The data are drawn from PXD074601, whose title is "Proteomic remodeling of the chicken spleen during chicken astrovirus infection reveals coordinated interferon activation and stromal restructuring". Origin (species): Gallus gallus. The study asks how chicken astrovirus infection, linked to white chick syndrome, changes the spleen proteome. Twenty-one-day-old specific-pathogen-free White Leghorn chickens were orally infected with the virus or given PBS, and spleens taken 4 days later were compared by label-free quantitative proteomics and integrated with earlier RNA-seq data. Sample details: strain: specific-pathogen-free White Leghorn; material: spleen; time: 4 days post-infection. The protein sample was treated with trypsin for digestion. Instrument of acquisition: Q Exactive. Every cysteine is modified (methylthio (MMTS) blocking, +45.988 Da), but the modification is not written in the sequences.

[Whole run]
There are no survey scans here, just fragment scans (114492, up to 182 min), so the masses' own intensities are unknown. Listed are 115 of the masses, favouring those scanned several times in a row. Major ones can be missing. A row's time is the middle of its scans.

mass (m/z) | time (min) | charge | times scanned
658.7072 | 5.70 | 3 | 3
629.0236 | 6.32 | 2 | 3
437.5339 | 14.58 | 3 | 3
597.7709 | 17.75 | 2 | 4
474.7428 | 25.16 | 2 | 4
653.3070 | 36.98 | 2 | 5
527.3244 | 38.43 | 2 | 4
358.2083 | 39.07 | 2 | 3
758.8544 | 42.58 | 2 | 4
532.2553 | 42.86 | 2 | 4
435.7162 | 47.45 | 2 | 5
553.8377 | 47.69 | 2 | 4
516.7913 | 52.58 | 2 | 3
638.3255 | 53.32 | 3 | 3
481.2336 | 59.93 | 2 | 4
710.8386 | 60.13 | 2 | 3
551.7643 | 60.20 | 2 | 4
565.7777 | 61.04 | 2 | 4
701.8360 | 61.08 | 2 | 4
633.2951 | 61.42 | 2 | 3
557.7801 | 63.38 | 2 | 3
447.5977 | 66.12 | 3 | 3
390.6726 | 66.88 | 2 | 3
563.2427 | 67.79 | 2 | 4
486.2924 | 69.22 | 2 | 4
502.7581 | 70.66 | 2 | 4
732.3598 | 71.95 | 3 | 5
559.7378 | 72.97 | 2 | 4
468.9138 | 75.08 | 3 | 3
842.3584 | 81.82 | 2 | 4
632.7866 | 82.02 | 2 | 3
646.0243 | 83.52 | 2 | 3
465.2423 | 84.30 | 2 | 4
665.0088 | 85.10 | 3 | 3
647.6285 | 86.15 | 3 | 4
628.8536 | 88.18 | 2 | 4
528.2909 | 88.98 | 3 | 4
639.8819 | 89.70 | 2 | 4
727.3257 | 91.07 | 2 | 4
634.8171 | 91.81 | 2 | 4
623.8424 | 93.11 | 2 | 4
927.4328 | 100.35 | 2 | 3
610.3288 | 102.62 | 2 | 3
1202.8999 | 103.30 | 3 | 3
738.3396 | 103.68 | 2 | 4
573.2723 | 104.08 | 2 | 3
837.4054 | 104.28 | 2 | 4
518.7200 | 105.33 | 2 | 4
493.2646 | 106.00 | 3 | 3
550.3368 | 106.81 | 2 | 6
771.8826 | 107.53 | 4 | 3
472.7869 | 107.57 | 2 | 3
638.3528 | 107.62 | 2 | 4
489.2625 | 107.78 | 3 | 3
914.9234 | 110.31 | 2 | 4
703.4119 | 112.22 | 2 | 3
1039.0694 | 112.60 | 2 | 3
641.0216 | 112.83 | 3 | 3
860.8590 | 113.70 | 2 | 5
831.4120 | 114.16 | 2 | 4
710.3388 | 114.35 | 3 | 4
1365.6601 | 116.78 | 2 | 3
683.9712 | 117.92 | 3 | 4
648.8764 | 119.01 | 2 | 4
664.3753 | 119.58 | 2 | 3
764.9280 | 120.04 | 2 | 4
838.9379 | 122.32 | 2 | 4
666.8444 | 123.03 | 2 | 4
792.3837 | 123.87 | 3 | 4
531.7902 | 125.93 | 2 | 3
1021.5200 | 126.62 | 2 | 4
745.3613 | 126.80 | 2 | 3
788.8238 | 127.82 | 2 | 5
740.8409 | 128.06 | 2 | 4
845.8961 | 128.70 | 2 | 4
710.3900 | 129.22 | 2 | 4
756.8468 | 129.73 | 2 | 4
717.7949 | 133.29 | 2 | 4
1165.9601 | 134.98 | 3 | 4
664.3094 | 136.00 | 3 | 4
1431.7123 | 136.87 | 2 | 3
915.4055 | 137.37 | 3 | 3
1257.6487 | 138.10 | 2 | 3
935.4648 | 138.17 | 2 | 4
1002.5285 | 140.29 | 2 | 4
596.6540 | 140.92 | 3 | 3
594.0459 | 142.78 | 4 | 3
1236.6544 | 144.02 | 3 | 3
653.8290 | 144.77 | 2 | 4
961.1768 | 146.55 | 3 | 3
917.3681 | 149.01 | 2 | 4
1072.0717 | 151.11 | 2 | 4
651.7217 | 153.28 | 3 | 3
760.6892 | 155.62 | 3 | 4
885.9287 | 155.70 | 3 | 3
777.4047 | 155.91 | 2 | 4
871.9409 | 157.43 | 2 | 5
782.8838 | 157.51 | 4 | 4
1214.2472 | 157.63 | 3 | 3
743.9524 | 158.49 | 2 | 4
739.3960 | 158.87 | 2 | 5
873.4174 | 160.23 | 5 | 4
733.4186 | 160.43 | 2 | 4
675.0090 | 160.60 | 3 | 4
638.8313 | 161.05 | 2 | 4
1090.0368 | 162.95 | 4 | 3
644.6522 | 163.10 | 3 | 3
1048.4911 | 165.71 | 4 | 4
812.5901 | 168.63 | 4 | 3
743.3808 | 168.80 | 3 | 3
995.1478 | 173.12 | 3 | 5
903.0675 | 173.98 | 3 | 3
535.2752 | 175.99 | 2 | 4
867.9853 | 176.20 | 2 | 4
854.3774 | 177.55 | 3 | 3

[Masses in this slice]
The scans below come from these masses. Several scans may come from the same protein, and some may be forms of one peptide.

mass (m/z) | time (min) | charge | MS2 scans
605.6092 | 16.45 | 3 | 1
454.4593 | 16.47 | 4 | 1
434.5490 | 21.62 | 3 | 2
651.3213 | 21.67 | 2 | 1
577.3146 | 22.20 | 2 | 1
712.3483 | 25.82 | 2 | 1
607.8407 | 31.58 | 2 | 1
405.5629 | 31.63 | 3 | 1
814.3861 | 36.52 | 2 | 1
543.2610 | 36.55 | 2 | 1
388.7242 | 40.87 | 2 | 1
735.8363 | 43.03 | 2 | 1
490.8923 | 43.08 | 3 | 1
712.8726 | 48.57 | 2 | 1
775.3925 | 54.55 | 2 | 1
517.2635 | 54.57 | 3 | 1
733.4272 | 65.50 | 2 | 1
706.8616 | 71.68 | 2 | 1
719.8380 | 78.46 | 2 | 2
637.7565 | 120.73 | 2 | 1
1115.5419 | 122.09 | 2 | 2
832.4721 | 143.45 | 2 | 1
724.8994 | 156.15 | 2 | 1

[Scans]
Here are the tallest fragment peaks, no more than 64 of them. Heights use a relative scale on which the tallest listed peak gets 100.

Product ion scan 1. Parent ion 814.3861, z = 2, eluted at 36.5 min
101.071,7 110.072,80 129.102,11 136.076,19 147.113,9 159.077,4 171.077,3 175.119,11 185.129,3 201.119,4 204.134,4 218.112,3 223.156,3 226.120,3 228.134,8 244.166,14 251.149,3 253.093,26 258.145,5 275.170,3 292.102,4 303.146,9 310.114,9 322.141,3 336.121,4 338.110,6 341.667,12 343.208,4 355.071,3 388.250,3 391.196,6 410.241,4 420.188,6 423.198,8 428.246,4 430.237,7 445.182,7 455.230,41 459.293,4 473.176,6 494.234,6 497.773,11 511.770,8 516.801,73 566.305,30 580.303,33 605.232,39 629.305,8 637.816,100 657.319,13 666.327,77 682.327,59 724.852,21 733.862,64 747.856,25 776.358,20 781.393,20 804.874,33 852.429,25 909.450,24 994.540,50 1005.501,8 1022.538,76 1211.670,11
Top candidate: RVSSHDVAGLHDGYGG isolated at M+1
How sure: 0.99
Source protein: Proteasome subunit beta type-5 (PSMB5, P34065)
Fragment ions: [(605.23, "y(6)"), (343.21, "b(3)"), (430.24, "b(4)"), (682.33, "b(6)"), (781.39, "b(7)"), (852.43, "b(8)"), (909.45, "b(9)"), (455.23, "b(9)++"), (1022.54, "b(10)"), (511.77, "b(10)++"), (580.30, "b(11)++"), (637.82, "b(12)++"), (666.33, "b(13)++"), (747.86, "b(14)++"), (776.36, "b(15)++"), (1005.50, "b(10)-NH3"), (629.31, "b(12)-NH3++"), (657.32, "b(13)-H2O++"), (994.54, "a(10)"), (804.87, "parent-H2O++"), (223.16, "LH-CO internal"), (228.13, "VAG internal"), (251.15, "LH internal"), (253.09, "HD internal"), (310.11, "HDG internal"), (423.20, "HDVA internal"), (473.18, "HDGY internal"), (110.07, "immonium H"), (136.08, "immonium Y")]

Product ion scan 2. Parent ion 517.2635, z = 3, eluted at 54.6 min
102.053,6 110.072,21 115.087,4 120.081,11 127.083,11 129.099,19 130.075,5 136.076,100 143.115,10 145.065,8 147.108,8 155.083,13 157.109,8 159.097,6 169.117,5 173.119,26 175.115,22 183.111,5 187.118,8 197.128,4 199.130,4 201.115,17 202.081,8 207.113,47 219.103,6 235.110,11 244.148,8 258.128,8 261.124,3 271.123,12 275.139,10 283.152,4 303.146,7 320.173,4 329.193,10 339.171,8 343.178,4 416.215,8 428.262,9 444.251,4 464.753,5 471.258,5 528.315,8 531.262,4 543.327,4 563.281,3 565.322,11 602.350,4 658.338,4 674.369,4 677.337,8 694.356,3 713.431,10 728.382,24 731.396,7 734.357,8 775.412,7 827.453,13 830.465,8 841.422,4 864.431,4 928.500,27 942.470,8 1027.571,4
Top candidate: AYSGGSVTVYHVGPR
How sure: 0.99
Source protein: Proteasome subunit beta type-5 (PSMB5, P34065)
Fragment ions: [(329.19, "y(3)"), (428.26, "y(4)"), (565.32, "y(5)"), (728.38, "y(6)"), (827.45, "y(7)"), (928.50, "y(8)"), (464.75, "y(8)++"), (1027.57, "y(9)"), (658.34, "y(13)++"), (235.11, "b(2)"), (157.11, "y(1)-H2O"), (207.11, "a(2)"), (155.08, "GP internal"), (202.08, "SGG internal"), (110.07, "immonium H"), (136.08, "immonium Y")]

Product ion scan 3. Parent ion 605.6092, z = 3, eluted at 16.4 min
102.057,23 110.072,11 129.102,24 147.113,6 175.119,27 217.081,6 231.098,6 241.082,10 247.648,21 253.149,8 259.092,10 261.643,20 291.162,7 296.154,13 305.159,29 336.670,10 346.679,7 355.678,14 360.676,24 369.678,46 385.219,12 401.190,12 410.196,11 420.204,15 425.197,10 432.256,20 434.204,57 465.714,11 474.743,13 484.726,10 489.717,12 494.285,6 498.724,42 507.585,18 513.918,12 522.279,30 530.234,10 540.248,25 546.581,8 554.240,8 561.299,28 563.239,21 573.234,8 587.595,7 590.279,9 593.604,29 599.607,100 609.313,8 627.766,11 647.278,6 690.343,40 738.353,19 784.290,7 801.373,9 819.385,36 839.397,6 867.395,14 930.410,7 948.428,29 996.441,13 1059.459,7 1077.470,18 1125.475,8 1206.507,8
Top candidate: EAIYEENFESPDMIK
How sure: 0.30
Source protein: Uncharacterized protein (A0A8V0YEY1), if the peptide is right
Fragment ions: [(147.11, "y(1)"), (690.34, "y(6)"), (819.39, "y(7)"), (410.20, "y(7)++"), (996.44, "b(8)"), (1125.48, "b(9)"), (129.10, "y(1)-H2O"), (336.67, "y(6)-H2O++"), (801.37, "y(7)-H2O"), (401.19, "y(7)-H2O++"), (102.06, "a(1)"), (599.61, "parent-H2O+++")]

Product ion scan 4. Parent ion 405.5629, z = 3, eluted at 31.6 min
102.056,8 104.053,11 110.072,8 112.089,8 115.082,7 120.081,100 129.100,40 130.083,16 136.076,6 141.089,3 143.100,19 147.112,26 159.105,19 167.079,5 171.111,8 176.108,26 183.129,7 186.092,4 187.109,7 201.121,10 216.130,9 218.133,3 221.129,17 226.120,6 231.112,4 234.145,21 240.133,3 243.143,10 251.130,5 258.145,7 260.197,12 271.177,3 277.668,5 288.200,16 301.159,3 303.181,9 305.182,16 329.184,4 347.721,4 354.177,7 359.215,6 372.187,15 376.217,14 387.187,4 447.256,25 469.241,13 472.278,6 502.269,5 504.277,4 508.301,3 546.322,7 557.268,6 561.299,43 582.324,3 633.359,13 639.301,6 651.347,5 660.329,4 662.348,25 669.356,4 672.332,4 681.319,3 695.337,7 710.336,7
Top candidate: NKEPISVAAASK
How sure: 0.99
Source protein: Proteasome subunit beta type-5 (PSMB5, P34065)
Fragment ions: [(147.11, "y(1)"), (234.15, "y(2)"), (305.18, "y(3)"), (376.22, "y(4)"), (447.26, "y(5)"), (546.32, "y(6)"), (633.36, "y(7)"), (243.14, "b(2)"), (372.19, "b(3)"), (469.24, "b(4)"), (582.32, "b(5)"), (669.36, "b(6)"), (216.13, "y(2)-H2O"), (226.12, "b(2)-NH3"), (354.18, "b(3)-H2O"), (651.35, "b(6)-H2O"), (240.13, "SVA-H2O internal"), (258.15, "SVA internal"), (329.18, "SVAA internal"), (102.06, "immonium E")]

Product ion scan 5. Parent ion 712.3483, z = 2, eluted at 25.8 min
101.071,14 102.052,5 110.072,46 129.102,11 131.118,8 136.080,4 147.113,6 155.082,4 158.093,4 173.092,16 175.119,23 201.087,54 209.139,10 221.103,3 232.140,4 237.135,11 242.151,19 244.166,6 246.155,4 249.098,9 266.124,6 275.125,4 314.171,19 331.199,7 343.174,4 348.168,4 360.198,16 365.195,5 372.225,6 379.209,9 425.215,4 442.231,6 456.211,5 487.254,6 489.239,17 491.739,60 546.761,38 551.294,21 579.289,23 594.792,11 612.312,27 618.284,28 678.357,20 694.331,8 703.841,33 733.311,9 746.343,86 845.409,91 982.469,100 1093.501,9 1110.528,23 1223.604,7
Top candidate: AELQHVQEENAR
How sure: 0.99
Source protein: Transport and Golgi organization protein 1 homolog (MIA3, A0A8V0YZN6)
Fragment ions: [(175.12, "y(1)"), (246.16, "y(2)"), (360.20, "y(3)"), (489.24, "y(4)"), (618.28, "y(5)"), (746.34, "y(6)"), (845.41, "y(7)"), (982.47, "y(8)"), (491.74, "y(8)++"), (1110.53, "y(9)"), (1223.60, "y(10)"), (612.31, "y(10)++"), (201.09, "b(2)"), (314.17, "b(3)"), (442.23, "b(4)"), (579.29, "b(5)"), (678.36, "b(6)"), (158.09, "y(1)-NH3"), (343.17, "y(3)-NH3"), (1093.50, "y(9)-NH3"), (546.76, "y(9)-H2O++"), (173.09, "a(2)"), (551.29, "a(5)"), (703.84, "parent-NH3++"), (209.14, "HV-CO internal"), (237.14, "HV internal"), (242.15, "LQ internal"), (266.12, "QH internal"), (365.20, "QHV internal"), (379.21, "LQH internal"), (101.07, "immonium Q"), (110.07, "immonium H")]

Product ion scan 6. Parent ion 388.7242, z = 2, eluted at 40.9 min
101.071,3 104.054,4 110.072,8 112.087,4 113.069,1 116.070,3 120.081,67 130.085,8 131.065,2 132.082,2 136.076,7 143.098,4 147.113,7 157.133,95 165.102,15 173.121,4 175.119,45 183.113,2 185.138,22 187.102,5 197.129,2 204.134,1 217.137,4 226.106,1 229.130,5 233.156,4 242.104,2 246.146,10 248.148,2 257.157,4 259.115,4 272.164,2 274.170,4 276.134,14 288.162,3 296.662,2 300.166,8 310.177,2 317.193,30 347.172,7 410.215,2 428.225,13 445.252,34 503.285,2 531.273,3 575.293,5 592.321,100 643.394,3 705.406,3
Top candidate: AIFQAAR
How sure: 0.90
Source protein: Proteasome subunit beta type-5 (PSMB5, P34065)
Fragment ions: [(175.12, "y(1)"), (317.19, "y(3)"), (445.25, "y(4)"), (592.32, "y(5)"), (296.66, "y(5)++"), (705.41, "y(6)"), (229.13, "y(2)-NH3"), (300.17, "y(3)-NH3"), (428.23, "y(4)-NH3"), (575.29, "y(5)-NH3"), (157.13, "a(2)"), (276.13, "FQ internal"), (347.17, "FQA internal"), (101.07, "immonium Q"), (112.09, "immonium R-NH3"), (120.08, "immonium F")]

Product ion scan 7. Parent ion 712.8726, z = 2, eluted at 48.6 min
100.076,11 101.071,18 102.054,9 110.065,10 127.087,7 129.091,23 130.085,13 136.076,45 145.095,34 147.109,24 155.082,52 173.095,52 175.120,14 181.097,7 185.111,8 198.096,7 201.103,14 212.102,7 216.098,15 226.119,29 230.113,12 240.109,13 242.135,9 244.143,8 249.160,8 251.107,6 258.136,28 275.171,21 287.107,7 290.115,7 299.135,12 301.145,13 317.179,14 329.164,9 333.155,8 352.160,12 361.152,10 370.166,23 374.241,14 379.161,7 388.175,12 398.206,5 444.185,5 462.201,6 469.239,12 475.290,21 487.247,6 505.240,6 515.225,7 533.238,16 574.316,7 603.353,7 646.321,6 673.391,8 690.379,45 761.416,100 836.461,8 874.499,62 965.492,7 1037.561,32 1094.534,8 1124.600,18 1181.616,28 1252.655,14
Top candidate: ATAGSYIASQTVQK
How sure: 0.99
Source protein: Proteasome subunit beta type-5 (PSMB5, P34065)
Fragment ions: [(275.17, "y(2)"), (374.24, "y(3)"), (475.29, "y(4)"), (603.35, "y(5)"), (690.38, "y(6)"), (761.42, "y(7)"), (874.50, "y(8)"), (1037.56, "y(9)"), (1124.60, "y(10)"), (1181.62, "y(11)"), (1252.66, "y(12)"), (173.10, "b(2)"), (130.09, "y(1)-NH3"), (155.08, "b(2)-H2O"), (226.12, "b(3)-H2O"), (533.24, "b(6)-H2O"), (646.32, "b(7)-H2O"), (145.10, "a(2)"), (212.10, "QT-H2O internal"), (216.10, "SQ internal"), (230.11, "QT internal"), (379.16, "AGSY internal"), (101.07, "immonium Q"), (136.08, "immonium Y")]

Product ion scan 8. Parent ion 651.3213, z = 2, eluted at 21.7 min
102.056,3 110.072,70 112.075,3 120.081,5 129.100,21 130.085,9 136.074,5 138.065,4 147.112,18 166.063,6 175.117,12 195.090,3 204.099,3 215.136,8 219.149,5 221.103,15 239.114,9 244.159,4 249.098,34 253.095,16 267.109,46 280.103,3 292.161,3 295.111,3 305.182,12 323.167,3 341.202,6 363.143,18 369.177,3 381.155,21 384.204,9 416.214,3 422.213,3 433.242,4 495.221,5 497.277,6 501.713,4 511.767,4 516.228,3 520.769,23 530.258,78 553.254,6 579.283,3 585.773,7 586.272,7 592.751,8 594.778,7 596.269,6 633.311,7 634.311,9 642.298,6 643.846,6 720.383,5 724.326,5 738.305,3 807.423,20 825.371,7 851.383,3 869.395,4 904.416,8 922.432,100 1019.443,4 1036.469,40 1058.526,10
Top candidate: LEHDSSSLQSAK
How sure: 0.99
Source protein: Transport and Golgi organization protein 1 homolog (MIA3, A0A8V0YZN6)
Fragment ions: [(147.11, "y(1)"), (305.18, "y(3)"), (433.24, "y(4)"), (720.38, "y(7)"), (807.42, "y(8)"), (530.26, "y(10)++"), (594.78, "y(11)++"), (495.22, "b(4)"), (869.40, "b(8)"), (130.09, "y(1)-NH3"), (416.21, "y(4)-NH3"), (585.77, "y(11)-H2O++"), (586.27, "y(11)-NH3++"), (738.31, "b(7)-H2O"), (851.38, "b(8)-H2O"), (215.14, "a(2)"), (239.11, "EH-CO internal"), (249.10, "EH-H2O internal"), (253.10, "HD internal"), (267.11, "EH internal"), (102.06, "immonium E"), (110.07, "immonium H")]

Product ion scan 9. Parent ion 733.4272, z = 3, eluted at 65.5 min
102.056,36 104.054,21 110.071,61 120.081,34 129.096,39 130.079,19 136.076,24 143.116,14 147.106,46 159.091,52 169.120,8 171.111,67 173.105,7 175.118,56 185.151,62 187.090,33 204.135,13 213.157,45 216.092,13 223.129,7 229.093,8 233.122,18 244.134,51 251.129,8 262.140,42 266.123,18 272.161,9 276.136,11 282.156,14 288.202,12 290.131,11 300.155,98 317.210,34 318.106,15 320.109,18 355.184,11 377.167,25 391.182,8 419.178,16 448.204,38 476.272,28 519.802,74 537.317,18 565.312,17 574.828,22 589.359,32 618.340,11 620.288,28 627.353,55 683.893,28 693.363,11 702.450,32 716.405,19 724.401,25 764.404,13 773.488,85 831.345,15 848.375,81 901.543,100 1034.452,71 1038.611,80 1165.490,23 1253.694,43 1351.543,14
Top candidate: no peptide assigned
Seems to contain ions of: LGEMWNNTAADDK, 2+, precursor 732.82. Ions: b(2) 171.11, y(2) 262.14, b(3) 300.16, y(3) 377.17, y(4) 448.20, y(6) 620.29, y(8) 848.38, y(9) 1034.45, y(10) 1165.49

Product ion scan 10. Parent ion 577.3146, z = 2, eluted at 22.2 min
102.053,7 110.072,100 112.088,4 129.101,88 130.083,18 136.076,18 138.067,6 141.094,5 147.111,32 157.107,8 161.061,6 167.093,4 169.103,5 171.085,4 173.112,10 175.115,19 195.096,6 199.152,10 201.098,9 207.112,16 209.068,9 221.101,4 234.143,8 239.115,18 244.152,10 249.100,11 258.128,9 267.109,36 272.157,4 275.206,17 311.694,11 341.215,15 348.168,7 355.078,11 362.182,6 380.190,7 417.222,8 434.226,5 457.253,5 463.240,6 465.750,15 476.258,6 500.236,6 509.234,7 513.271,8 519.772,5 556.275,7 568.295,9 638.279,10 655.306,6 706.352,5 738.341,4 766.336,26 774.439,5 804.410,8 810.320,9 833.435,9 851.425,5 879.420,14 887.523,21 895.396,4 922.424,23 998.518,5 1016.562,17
Top candidate: HELEEQIKK
How sure: 0.99
Source protein: Transport and Golgi organization protein 1 homolog (MIA3, A0A8V0YZN6)
Fragment ions: [(147.11, "y(1)"), (275.21, "y(2)"), (774.44, "y(6)"), (887.52, "y(7)"), (1016.56, "y(8)"), (267.11, "b(2)"), (380.19, "b(3)"), (509.23, "b(4)"), (638.28, "b(5)"), (766.34, "b(6)"), (879.42, "b(7)"), (129.10, "y(1)-H2O"), (249.10, "b(2)-H2O"), (362.18, "b(3)-H2O"), (239.12, "a(2)"), (738.34, "a(6)"), (851.43, "a(7)"), (500.24, "LEEQ internal"), (110.07, "immonium H")]

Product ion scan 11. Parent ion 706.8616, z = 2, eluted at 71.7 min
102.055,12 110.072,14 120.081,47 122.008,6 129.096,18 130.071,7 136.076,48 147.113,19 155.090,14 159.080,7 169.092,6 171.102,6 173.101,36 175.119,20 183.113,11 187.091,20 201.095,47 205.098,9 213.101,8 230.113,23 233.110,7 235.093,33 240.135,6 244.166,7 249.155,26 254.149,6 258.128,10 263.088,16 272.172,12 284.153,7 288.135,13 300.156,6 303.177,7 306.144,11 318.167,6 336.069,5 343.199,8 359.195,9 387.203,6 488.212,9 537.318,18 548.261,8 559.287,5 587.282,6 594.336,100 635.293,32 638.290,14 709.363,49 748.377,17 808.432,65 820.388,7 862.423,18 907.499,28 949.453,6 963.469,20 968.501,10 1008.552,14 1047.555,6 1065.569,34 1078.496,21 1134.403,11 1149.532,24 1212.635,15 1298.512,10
Top candidate: AEFGTVVDGPPAPR
How sure: 0.99
Source protein: Transport and Golgi organization protein 1 homolog (MIA3, A0A8V0YZN6)
Fragment ions: [(175.12, "y(1)"), (272.17, "y(2)"), (537.32, "y(5)"), (594.34, "y(6)"), (709.36, "y(7)"), (808.43, "y(8)"), (907.50, "y(9)"), (1008.55, "y(10)"), (1065.57, "y(11)"), (1212.64, "y(12)"), (1047.56, "y(11)-H2O"), (488.21, "b(5)-H2O"), (587.28, "b(6)-H2O"), (288.14, "FGT-H2O internal"), (306.14, "FGT internal"), (102.06, "immonium E"), (120.08, "immonium F")]
Probably mixed in: LCADTNLSNMQR, 2+, precursor 706.31. Ions: b(2) 263.09, y(2) 303.18, y(4) 548.26, y(5) 635.29, y(6) 748.38, y(7) 862.42, y(8) 963.47, y(9) 1078.50, y(10) 1149.53

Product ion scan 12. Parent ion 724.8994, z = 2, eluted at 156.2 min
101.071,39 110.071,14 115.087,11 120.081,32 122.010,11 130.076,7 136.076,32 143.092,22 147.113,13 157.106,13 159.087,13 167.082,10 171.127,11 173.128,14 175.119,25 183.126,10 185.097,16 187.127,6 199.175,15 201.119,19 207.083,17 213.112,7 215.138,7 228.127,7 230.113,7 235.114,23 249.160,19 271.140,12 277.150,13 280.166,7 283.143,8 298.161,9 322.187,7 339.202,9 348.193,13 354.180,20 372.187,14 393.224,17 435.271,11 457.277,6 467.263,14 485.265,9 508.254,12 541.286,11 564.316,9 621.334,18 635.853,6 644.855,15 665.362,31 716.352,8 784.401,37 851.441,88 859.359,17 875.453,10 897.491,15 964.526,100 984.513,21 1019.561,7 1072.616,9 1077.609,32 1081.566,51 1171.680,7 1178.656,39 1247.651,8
Top candidate: AAQTLLWTELFR
How sure: 0.99
Source protein: NADH dehydrogenase [ubiquinone] iron-sulfur protein 8, mitochondrial (NDUFS8, A0A8V0ZIP4)
Fragment ions: [(175.12, "y(1)"), (322.19, "y(2)"), (435.27, "y(3)"), (564.32, "y(4)"), (665.36, "y(5)"), (851.44, "y(6)"), (964.53, "y(7)"), (1077.61, "y(8)"), (1178.66, "y(9)"), (271.14, "b(3)"), (372.19, "b(4)"), (157.11, "y(1)-H2O"), (644.86, "y(10)-H2O++"), (354.18, "b(4)-H2O"), (467.26, "b(5)-H2O"), (115.09, "a(2)"), (215.14, "TL internal"), (230.11, "QT internal"), (101.07, "immonium Q"), (120.08, "immonium F")]

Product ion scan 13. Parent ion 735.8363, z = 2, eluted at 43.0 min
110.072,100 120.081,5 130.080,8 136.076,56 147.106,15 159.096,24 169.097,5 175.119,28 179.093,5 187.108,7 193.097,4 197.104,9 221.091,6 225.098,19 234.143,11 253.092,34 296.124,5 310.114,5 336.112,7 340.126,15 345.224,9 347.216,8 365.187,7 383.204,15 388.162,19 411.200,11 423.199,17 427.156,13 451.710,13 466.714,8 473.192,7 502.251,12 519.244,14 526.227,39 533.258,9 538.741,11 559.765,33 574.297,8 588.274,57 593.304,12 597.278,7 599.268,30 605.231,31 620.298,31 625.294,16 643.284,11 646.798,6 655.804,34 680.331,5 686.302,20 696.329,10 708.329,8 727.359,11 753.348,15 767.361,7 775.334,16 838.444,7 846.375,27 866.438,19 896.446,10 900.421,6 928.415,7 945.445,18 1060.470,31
Top candidate: VSSHDVAGLHDGYGG
How sure: 0.99
Source protein: Proteasome subunit beta type-5 (PSMB5, P34065)
Fragment ions: [(296.12, "y(3)"), (605.23, "y(6)"), (775.33, "y(8)"), (846.38, "y(9)"), (945.45, "y(10)"), (1060.47, "y(11)"), (599.27, "y(12)++"), (686.30, "y(14)++"), (187.11, "b(2)"), (411.20, "b(4)"), (526.23, "b(5)"), (625.29, "b(6)"), (696.33, "b(7)"), (753.35, "b(8)"), (866.44, "b(9)"), (502.25, "b(10)++"), (559.77, "b(11)++"), (588.27, "b(12)++"), (169.10, "b(2)-H2O"), (383.20, "a(4)"), (838.44, "a(9)"), (193.10, "GY-CO internal"), (197.10, "SH-CO internal"), (221.09, "GY internal"), (225.10, "SH internal"), (253.09, "HD internal"), (310.11, "HDG internal"), (340.13, "SHD internal"), (423.20, "HDVA internal"), (427.16, "SSHD internal"), (110.07, "immonium H"), (136.08, "immonium Y")]

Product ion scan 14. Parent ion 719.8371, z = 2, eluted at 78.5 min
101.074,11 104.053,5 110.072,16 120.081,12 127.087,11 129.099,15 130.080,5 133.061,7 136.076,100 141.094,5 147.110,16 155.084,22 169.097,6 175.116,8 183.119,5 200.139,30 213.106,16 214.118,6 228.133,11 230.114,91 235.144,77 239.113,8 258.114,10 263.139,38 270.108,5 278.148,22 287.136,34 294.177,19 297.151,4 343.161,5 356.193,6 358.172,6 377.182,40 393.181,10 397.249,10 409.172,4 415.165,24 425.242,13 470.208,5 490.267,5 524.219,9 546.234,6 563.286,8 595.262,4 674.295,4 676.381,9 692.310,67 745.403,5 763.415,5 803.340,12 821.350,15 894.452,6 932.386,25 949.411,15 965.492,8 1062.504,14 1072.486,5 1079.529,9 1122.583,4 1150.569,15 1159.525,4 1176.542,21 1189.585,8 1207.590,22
Top candidate: YVNIQEPAMDMK
How sure: 0.99
Source protein: NADH dehydrogenase [ubiquinone] iron-sulfur protein 8, mitochondrial (NDUFS8, A0A8V0ZIP4)
Fragment ions: [(147.11, "y(1)"), (278.15, "y(2)"), (393.18, "y(3)"), (524.22, "y(4)"), (595.26, "y(5)"), (692.31, "y(6)"), (821.35, "y(7)"), (949.41, "y(8)"), (1062.50, "y(9)"), (1176.54, "y(10)"), (263.14, "b(2)"), (377.18, "b(3)"), (490.27, "b(4)"), (674.30, "y(6)-H2O"), (803.34, "y(7)-H2O"), (932.39, "y(8)-NH3"), (1159.53, "y(10)-NH3"), (235.14, "a(2)"), (169.10, "PA internal"), (200.14, "NI-CO internal"), (214.12, "VN internal"), (228.13, "NI internal"), (356.19, "NIQ internal"), (415.17, "PAMD internal"), (104.05, "immonium M"), (136.08, "immonium Y")]

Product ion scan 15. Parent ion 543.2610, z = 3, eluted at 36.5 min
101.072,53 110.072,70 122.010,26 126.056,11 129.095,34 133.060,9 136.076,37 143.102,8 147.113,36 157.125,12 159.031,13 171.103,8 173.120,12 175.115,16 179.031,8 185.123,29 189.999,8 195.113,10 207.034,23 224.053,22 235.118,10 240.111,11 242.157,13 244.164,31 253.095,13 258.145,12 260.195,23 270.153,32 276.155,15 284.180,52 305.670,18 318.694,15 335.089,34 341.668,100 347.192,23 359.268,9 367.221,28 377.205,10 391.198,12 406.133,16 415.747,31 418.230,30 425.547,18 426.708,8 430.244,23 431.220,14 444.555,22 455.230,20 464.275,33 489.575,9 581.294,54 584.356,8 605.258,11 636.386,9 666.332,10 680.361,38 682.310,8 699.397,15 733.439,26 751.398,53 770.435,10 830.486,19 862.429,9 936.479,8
Top candidate: RVSSHDVAGLHDGYGG isolated at M+1
How sure: 0.50
Source protein: Proteasome subunit beta type-5 (PSMB5, P34065), if the peptide is right
Fragment ions: [(133.06, "y(2)"), (430.24, "b(4)"), (341.67, "b(6)++"), (391.20, "b(7)++"), (455.23, "b(9)++"), (666.33, "b(13)++"), (110.07, "immonium H"), (136.08, "immonium Y")]

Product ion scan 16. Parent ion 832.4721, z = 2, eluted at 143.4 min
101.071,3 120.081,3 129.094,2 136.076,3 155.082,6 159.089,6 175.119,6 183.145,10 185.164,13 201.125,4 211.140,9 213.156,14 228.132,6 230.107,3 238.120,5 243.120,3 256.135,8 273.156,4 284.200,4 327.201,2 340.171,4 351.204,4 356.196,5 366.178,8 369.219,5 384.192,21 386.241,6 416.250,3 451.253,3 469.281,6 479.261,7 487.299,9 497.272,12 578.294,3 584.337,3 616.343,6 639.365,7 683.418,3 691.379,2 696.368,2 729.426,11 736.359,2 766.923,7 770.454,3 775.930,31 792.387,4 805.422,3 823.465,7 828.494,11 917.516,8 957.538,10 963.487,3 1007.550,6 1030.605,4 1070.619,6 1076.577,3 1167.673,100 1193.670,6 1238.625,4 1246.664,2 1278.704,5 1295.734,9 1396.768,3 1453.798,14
Top candidate: none found

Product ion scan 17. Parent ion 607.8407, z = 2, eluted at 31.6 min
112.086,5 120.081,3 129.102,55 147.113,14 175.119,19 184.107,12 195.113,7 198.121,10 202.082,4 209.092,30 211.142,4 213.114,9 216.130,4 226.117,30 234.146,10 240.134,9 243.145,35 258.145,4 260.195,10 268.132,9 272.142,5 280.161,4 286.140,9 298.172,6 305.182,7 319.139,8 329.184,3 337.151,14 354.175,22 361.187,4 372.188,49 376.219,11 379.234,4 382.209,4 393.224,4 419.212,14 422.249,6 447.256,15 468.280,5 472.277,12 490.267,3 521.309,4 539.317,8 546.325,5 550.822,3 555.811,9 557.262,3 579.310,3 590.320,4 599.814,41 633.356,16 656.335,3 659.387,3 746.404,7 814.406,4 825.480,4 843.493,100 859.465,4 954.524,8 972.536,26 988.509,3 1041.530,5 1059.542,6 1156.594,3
The same neutral mass as scan 4, in a different charge state and at about the same time. The peaks in common include scan 4's b(3), y(1), y(2), y(3), y(4), y(5), y(6) and y(7).
Top candidate: NKEPISVAAASK
How sure: 0.99
Source protein: Proteasome subunit beta type-5 (PSMB5, P34065)
Fragment ions: [(147.11, "y(1)"), (234.15, "y(2)"), (305.18, "y(3)"), (376.22, "y(4)"), (447.26, "y(5)"), (546.33, "y(6)"), (633.36, "y(7)"), (843.49, "y(9)"), (422.25, "y(9)++"), (972.54, "y(10)"), (550.82, "y(11)++"), (243.15, "b(2)"), (372.19, "b(3)"), (129.10, "y(1)-H2O"), (825.48, "y(9)-H2O"), (954.52, "y(10)-H2O"), (226.12, "b(2)-NH3"), (354.18, "b(3)-H2O"), (211.14, "PI internal"), (240.13, "KE-H2O internal"), (258.15, "KE internal"), (329.18, "SVAA internal"), (468.28, "KEPI internal"), (539.32, "PISVAA internal")]

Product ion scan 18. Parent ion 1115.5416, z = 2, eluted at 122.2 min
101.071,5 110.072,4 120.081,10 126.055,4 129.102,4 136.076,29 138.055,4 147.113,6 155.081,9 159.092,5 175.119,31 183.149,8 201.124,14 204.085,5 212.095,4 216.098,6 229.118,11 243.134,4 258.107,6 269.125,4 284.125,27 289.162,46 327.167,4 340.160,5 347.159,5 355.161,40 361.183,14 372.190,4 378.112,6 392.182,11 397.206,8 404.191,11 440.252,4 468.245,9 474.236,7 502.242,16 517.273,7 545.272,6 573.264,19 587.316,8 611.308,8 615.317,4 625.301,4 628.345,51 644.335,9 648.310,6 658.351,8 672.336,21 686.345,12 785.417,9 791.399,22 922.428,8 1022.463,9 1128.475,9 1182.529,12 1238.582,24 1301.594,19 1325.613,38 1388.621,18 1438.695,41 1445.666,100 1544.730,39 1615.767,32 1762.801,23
Top candidate: IPGEAFAVGSGSSYAYGVLDGGR
How sure: 0.99
Source protein: Proteasome subunit beta type-5 (PSMB5, P34065)
Fragment ions: [(175.12, "y(1)"), (289.16, "y(3)"), (404.19, "y(4)"), (517.27, "y(5)"), (1301.59, "y(13)"), (1388.62, "y(14)"), (1445.67, "y(15)"), (1544.73, "y(16)"), (1615.77, "y(17)"), (397.21, "b(4)"), (468.25, "b(5)"), (615.32, "b(6)"), (686.35, "b(7)"), (785.42, "b(8)"), (183.15, "a(2)"), (440.25, "a(5)"), (587.32, "a(6)"), (658.35, "a(7)"), (155.08, "PG internal"), (201.12, "LD-CO internal"), (229.12, "LD internal"), (258.11, "GEA internal"), (284.13, "PGE internal"), (355.16, "PGEA internal"), (573.26, "PGEAFA internal"), (120.08, "immonium F"), (136.08, "immonium Y")]

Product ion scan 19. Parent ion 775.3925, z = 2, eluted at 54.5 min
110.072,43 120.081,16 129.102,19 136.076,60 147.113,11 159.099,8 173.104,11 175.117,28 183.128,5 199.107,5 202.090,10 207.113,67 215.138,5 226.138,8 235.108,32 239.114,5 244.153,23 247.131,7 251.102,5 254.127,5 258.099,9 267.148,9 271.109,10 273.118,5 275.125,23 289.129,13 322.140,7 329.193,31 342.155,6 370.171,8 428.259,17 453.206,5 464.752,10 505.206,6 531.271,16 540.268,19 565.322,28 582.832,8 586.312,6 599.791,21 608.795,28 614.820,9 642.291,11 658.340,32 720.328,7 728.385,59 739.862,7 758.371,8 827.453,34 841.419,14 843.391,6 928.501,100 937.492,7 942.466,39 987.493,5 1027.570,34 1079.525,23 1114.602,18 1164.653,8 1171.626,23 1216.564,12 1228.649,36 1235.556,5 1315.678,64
The same neutral mass as scan 2, in a different charge state and at about the same time. The peaks in common include that scan's y(4), y(5), y(6), y(7), y(8), y(8)++, y(9) and y(13)++.
Top candidate: AYSGGSVTVYHVGPR
How sure: 0.99
Source protein: Proteasome subunit beta type-5 (PSMB5, P34065)
Fragment ions: [(175.12, "y(1)"), (329.19, "y(3)"), (428.26, "y(4)"), (565.32, "y(5)"), (728.39, "y(6)"), (827.45, "y(7)"), (928.50, "y(8)"), (464.75, "y(8)++"), (1027.57, "y(9)"), (1114.60, "y(10)"), (1171.63, "y(11)"), (586.31, "y(11)++"), (1228.65, "y(12)"), (614.82, "y(12)++"), (1315.68, "y(13)"), (658.34, "y(13)++"), (235.11, "b(2)"), (322.14, "b(3)"), (505.21, "b(6)-H2O"), (207.11, "a(2)"), (251.10, "YS internal"), (110.07, "immonium H"), (136.08, "immonium Y")]

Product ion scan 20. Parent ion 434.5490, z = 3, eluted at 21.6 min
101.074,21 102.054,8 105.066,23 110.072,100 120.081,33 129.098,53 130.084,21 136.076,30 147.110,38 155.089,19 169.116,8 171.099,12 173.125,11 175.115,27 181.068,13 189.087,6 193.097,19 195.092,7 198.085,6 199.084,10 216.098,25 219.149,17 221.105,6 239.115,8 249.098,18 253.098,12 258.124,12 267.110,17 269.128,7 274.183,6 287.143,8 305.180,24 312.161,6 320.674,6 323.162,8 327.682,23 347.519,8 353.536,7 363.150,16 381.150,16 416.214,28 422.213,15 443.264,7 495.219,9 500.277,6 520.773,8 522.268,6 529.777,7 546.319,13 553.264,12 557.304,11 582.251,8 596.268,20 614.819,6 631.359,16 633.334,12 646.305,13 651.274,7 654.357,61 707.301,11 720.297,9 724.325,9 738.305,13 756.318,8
The same neutral mass as scan 8, at another charge and at about the same time. Recurring here: that scan's b(4), y(1) and y(3).
Top candidate: LEHDSSSLQSAK
How sure: 0.90
Source protein: Transport and Golgi organization protein 1 homolog (MIA3, A0A8V0YZN6)
Fragment ions: [(147.11, "y(1)"), (305.18, "y(3)"), (546.32, "y(5)"), (495.22, "b(4)"), (582.25, "b(5)"), (756.32, "b(7)"), (130.08, "y(1)-NH3"), (416.21, "y(4)-NH3"), (651.27, "b(6)-H2O"), (738.31, "b(7)-H2O"), (102.05, "immonium E"), (110.07, "immonium H")]

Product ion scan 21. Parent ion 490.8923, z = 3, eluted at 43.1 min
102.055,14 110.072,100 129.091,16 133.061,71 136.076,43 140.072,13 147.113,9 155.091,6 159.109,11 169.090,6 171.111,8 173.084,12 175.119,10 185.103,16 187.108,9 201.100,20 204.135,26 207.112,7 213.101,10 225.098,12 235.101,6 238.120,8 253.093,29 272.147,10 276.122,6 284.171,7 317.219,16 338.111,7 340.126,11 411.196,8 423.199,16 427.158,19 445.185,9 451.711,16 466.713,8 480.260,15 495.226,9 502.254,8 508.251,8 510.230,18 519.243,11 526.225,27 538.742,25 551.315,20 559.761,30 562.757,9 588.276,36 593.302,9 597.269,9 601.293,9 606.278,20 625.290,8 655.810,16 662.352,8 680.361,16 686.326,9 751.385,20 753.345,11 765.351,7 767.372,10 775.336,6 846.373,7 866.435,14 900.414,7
Same neutral mass as scan 13, in a different charge state and at about the same time. The peaks in common include scan 13's b(6), b(8), b(9), b(10)++, b(11)++, b(12)++, y(8) and y(9).
Top candidate: VSSHDVAGLHDGYGG
How sure: 0.99
Source protein: Proteasome subunit beta type-5 (PSMB5, P34065)
Fragment ions: [(133.06, "y(2)"), (775.34, "y(8)"), (846.37, "y(9)"), (187.11, "b(2)"), (411.20, "b(4)"), (526.23, "b(5)"), (625.29, "b(6)"), (753.35, "b(8)"), (866.44, "b(9)"), (502.25, "b(10)++"), (559.76, "b(11)++"), (588.28, "b(12)++"), (340.13, "SHD internal"), (423.20, "HDVA internal"), (427.16, "SSHD internal"), (110.07, "immonium H"), (136.08, "immonium Y")]

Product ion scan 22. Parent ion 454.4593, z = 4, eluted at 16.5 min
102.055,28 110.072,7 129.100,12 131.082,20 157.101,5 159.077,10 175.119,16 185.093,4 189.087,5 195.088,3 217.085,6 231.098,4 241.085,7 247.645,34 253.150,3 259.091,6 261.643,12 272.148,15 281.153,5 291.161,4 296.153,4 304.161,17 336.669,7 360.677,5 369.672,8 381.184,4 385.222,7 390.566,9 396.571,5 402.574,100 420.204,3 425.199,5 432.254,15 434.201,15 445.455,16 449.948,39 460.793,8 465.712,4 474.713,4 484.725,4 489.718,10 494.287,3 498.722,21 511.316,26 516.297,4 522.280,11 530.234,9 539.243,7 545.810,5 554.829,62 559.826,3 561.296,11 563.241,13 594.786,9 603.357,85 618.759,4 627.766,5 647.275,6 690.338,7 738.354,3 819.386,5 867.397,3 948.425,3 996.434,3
Top candidate: no peptide assigned

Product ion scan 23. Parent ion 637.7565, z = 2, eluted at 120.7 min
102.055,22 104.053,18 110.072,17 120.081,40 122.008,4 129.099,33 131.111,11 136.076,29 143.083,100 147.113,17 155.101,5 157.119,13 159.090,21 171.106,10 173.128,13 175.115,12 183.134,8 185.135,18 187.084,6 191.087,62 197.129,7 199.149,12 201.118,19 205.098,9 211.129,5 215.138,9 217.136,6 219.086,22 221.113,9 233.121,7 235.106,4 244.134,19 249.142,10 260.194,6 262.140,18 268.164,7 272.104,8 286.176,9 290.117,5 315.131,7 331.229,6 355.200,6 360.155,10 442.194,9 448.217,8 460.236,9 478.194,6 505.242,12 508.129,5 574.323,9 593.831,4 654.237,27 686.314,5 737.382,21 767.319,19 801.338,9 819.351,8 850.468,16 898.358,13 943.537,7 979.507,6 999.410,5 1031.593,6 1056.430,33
Top candidate: SMGTMICGWDK
How sure: 0.99
Source protein: Proteasome subunit beta type-5 (PSMB5, P34065)
Fragment ions: [(147.11, "y(1)"), (262.14, "y(2)"), (448.22, "y(3)"), (505.24, "y(4)"), (654.24, "y(5)"), (767.32, "y(6)"), (898.36, "y(7)"), (999.41, "y(8)"), (1056.43, "y(9)"), (191.09, "a(2)"), (272.10, "MGT-H2O internal"), (290.12, "MGT internal"), (508.13, "CGWD internal"), (104.05, "immonium M"), (159.09, "immonium W")]

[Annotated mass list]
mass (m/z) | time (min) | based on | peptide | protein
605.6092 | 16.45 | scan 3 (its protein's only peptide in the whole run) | EAIYEENFESPDMIK (only a guess) | Uncharacterized protein (A0A8V0YEY1), if the peptide is right (rests on one peptide)
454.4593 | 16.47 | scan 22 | unknown | -
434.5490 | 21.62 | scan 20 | LEHDSSSLQSAK | MIA3
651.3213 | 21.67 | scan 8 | LEHDSSSLQSAK | MIA3
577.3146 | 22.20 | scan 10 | HELEEQIKK | MIA3
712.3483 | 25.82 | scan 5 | AELQHVQEENAR | MIA3
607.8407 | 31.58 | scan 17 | NKEPISVAAASK | PSMB5
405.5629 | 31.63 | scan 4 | NKEPISVAAASK | PSMB5
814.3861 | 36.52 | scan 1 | RVSSHDVAGLHDGYGG isolated at M+1 | PSMB5
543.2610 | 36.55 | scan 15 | RVSSHDVAGLHDGYGG isolated at M+1 (uncertain) | PSMB5, if the peptide is right
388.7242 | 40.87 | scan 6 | AIFQAAR | PSMB5
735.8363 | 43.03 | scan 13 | VSSHDVAGLHDGYGG | PSMB5
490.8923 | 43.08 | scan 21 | VSSHDVAGLHDGYGG | PSMB5
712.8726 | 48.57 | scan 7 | ATAGSYIASQTVQK | PSMB5
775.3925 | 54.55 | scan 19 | AYSGGSVTVYHVGPR | PSMB5
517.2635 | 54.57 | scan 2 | AYSGGSVTVYHVGPR | PSMB5
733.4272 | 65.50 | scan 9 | unknown | -
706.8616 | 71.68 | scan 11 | AEFGTVVDGPPAPR | MIA3
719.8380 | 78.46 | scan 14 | YVNIQEPAMDMK | NDUFS8
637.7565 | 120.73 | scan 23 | SMGTMICGWDK | PSMB5
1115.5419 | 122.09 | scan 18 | IPGEAFAVGSGSSYAYGVLDGGR | PSMB5
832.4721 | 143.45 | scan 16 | unknown | -
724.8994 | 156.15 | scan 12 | AAQTLLWTELFR | NDUFS8

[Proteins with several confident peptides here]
- Scans 1, 2, 4, 6, 7, 13, 17, 18, 19, 21 and 23: 8 peptides of Proteasome subunit beta type-5 (PSMB5, P34065). These scans cover residues 75-88, 125-136, 151-161, 176-198, 214-220, 223-237 and 241-256 of its 256 residues. Scan 15 may belong here too.
- Scans 5, 8, 10, 11 and 20: 4 peptides of Transport and Golgi organization protein 1 homolog (MIA3, A0A8V0YZN6). These scans cover residues 1424-1435, 1567-1587 and 1780-1793 of its 1994 residues.
- Scans 12 and 14: 2 peptides of NADH dehydrogenase [ubiquinone] iron-sulfur protein 8, mitochondrial (NDUFS8, A0A8V0ZIP4). These scans cover residues 70-81 and 87-98 of its 242 residues.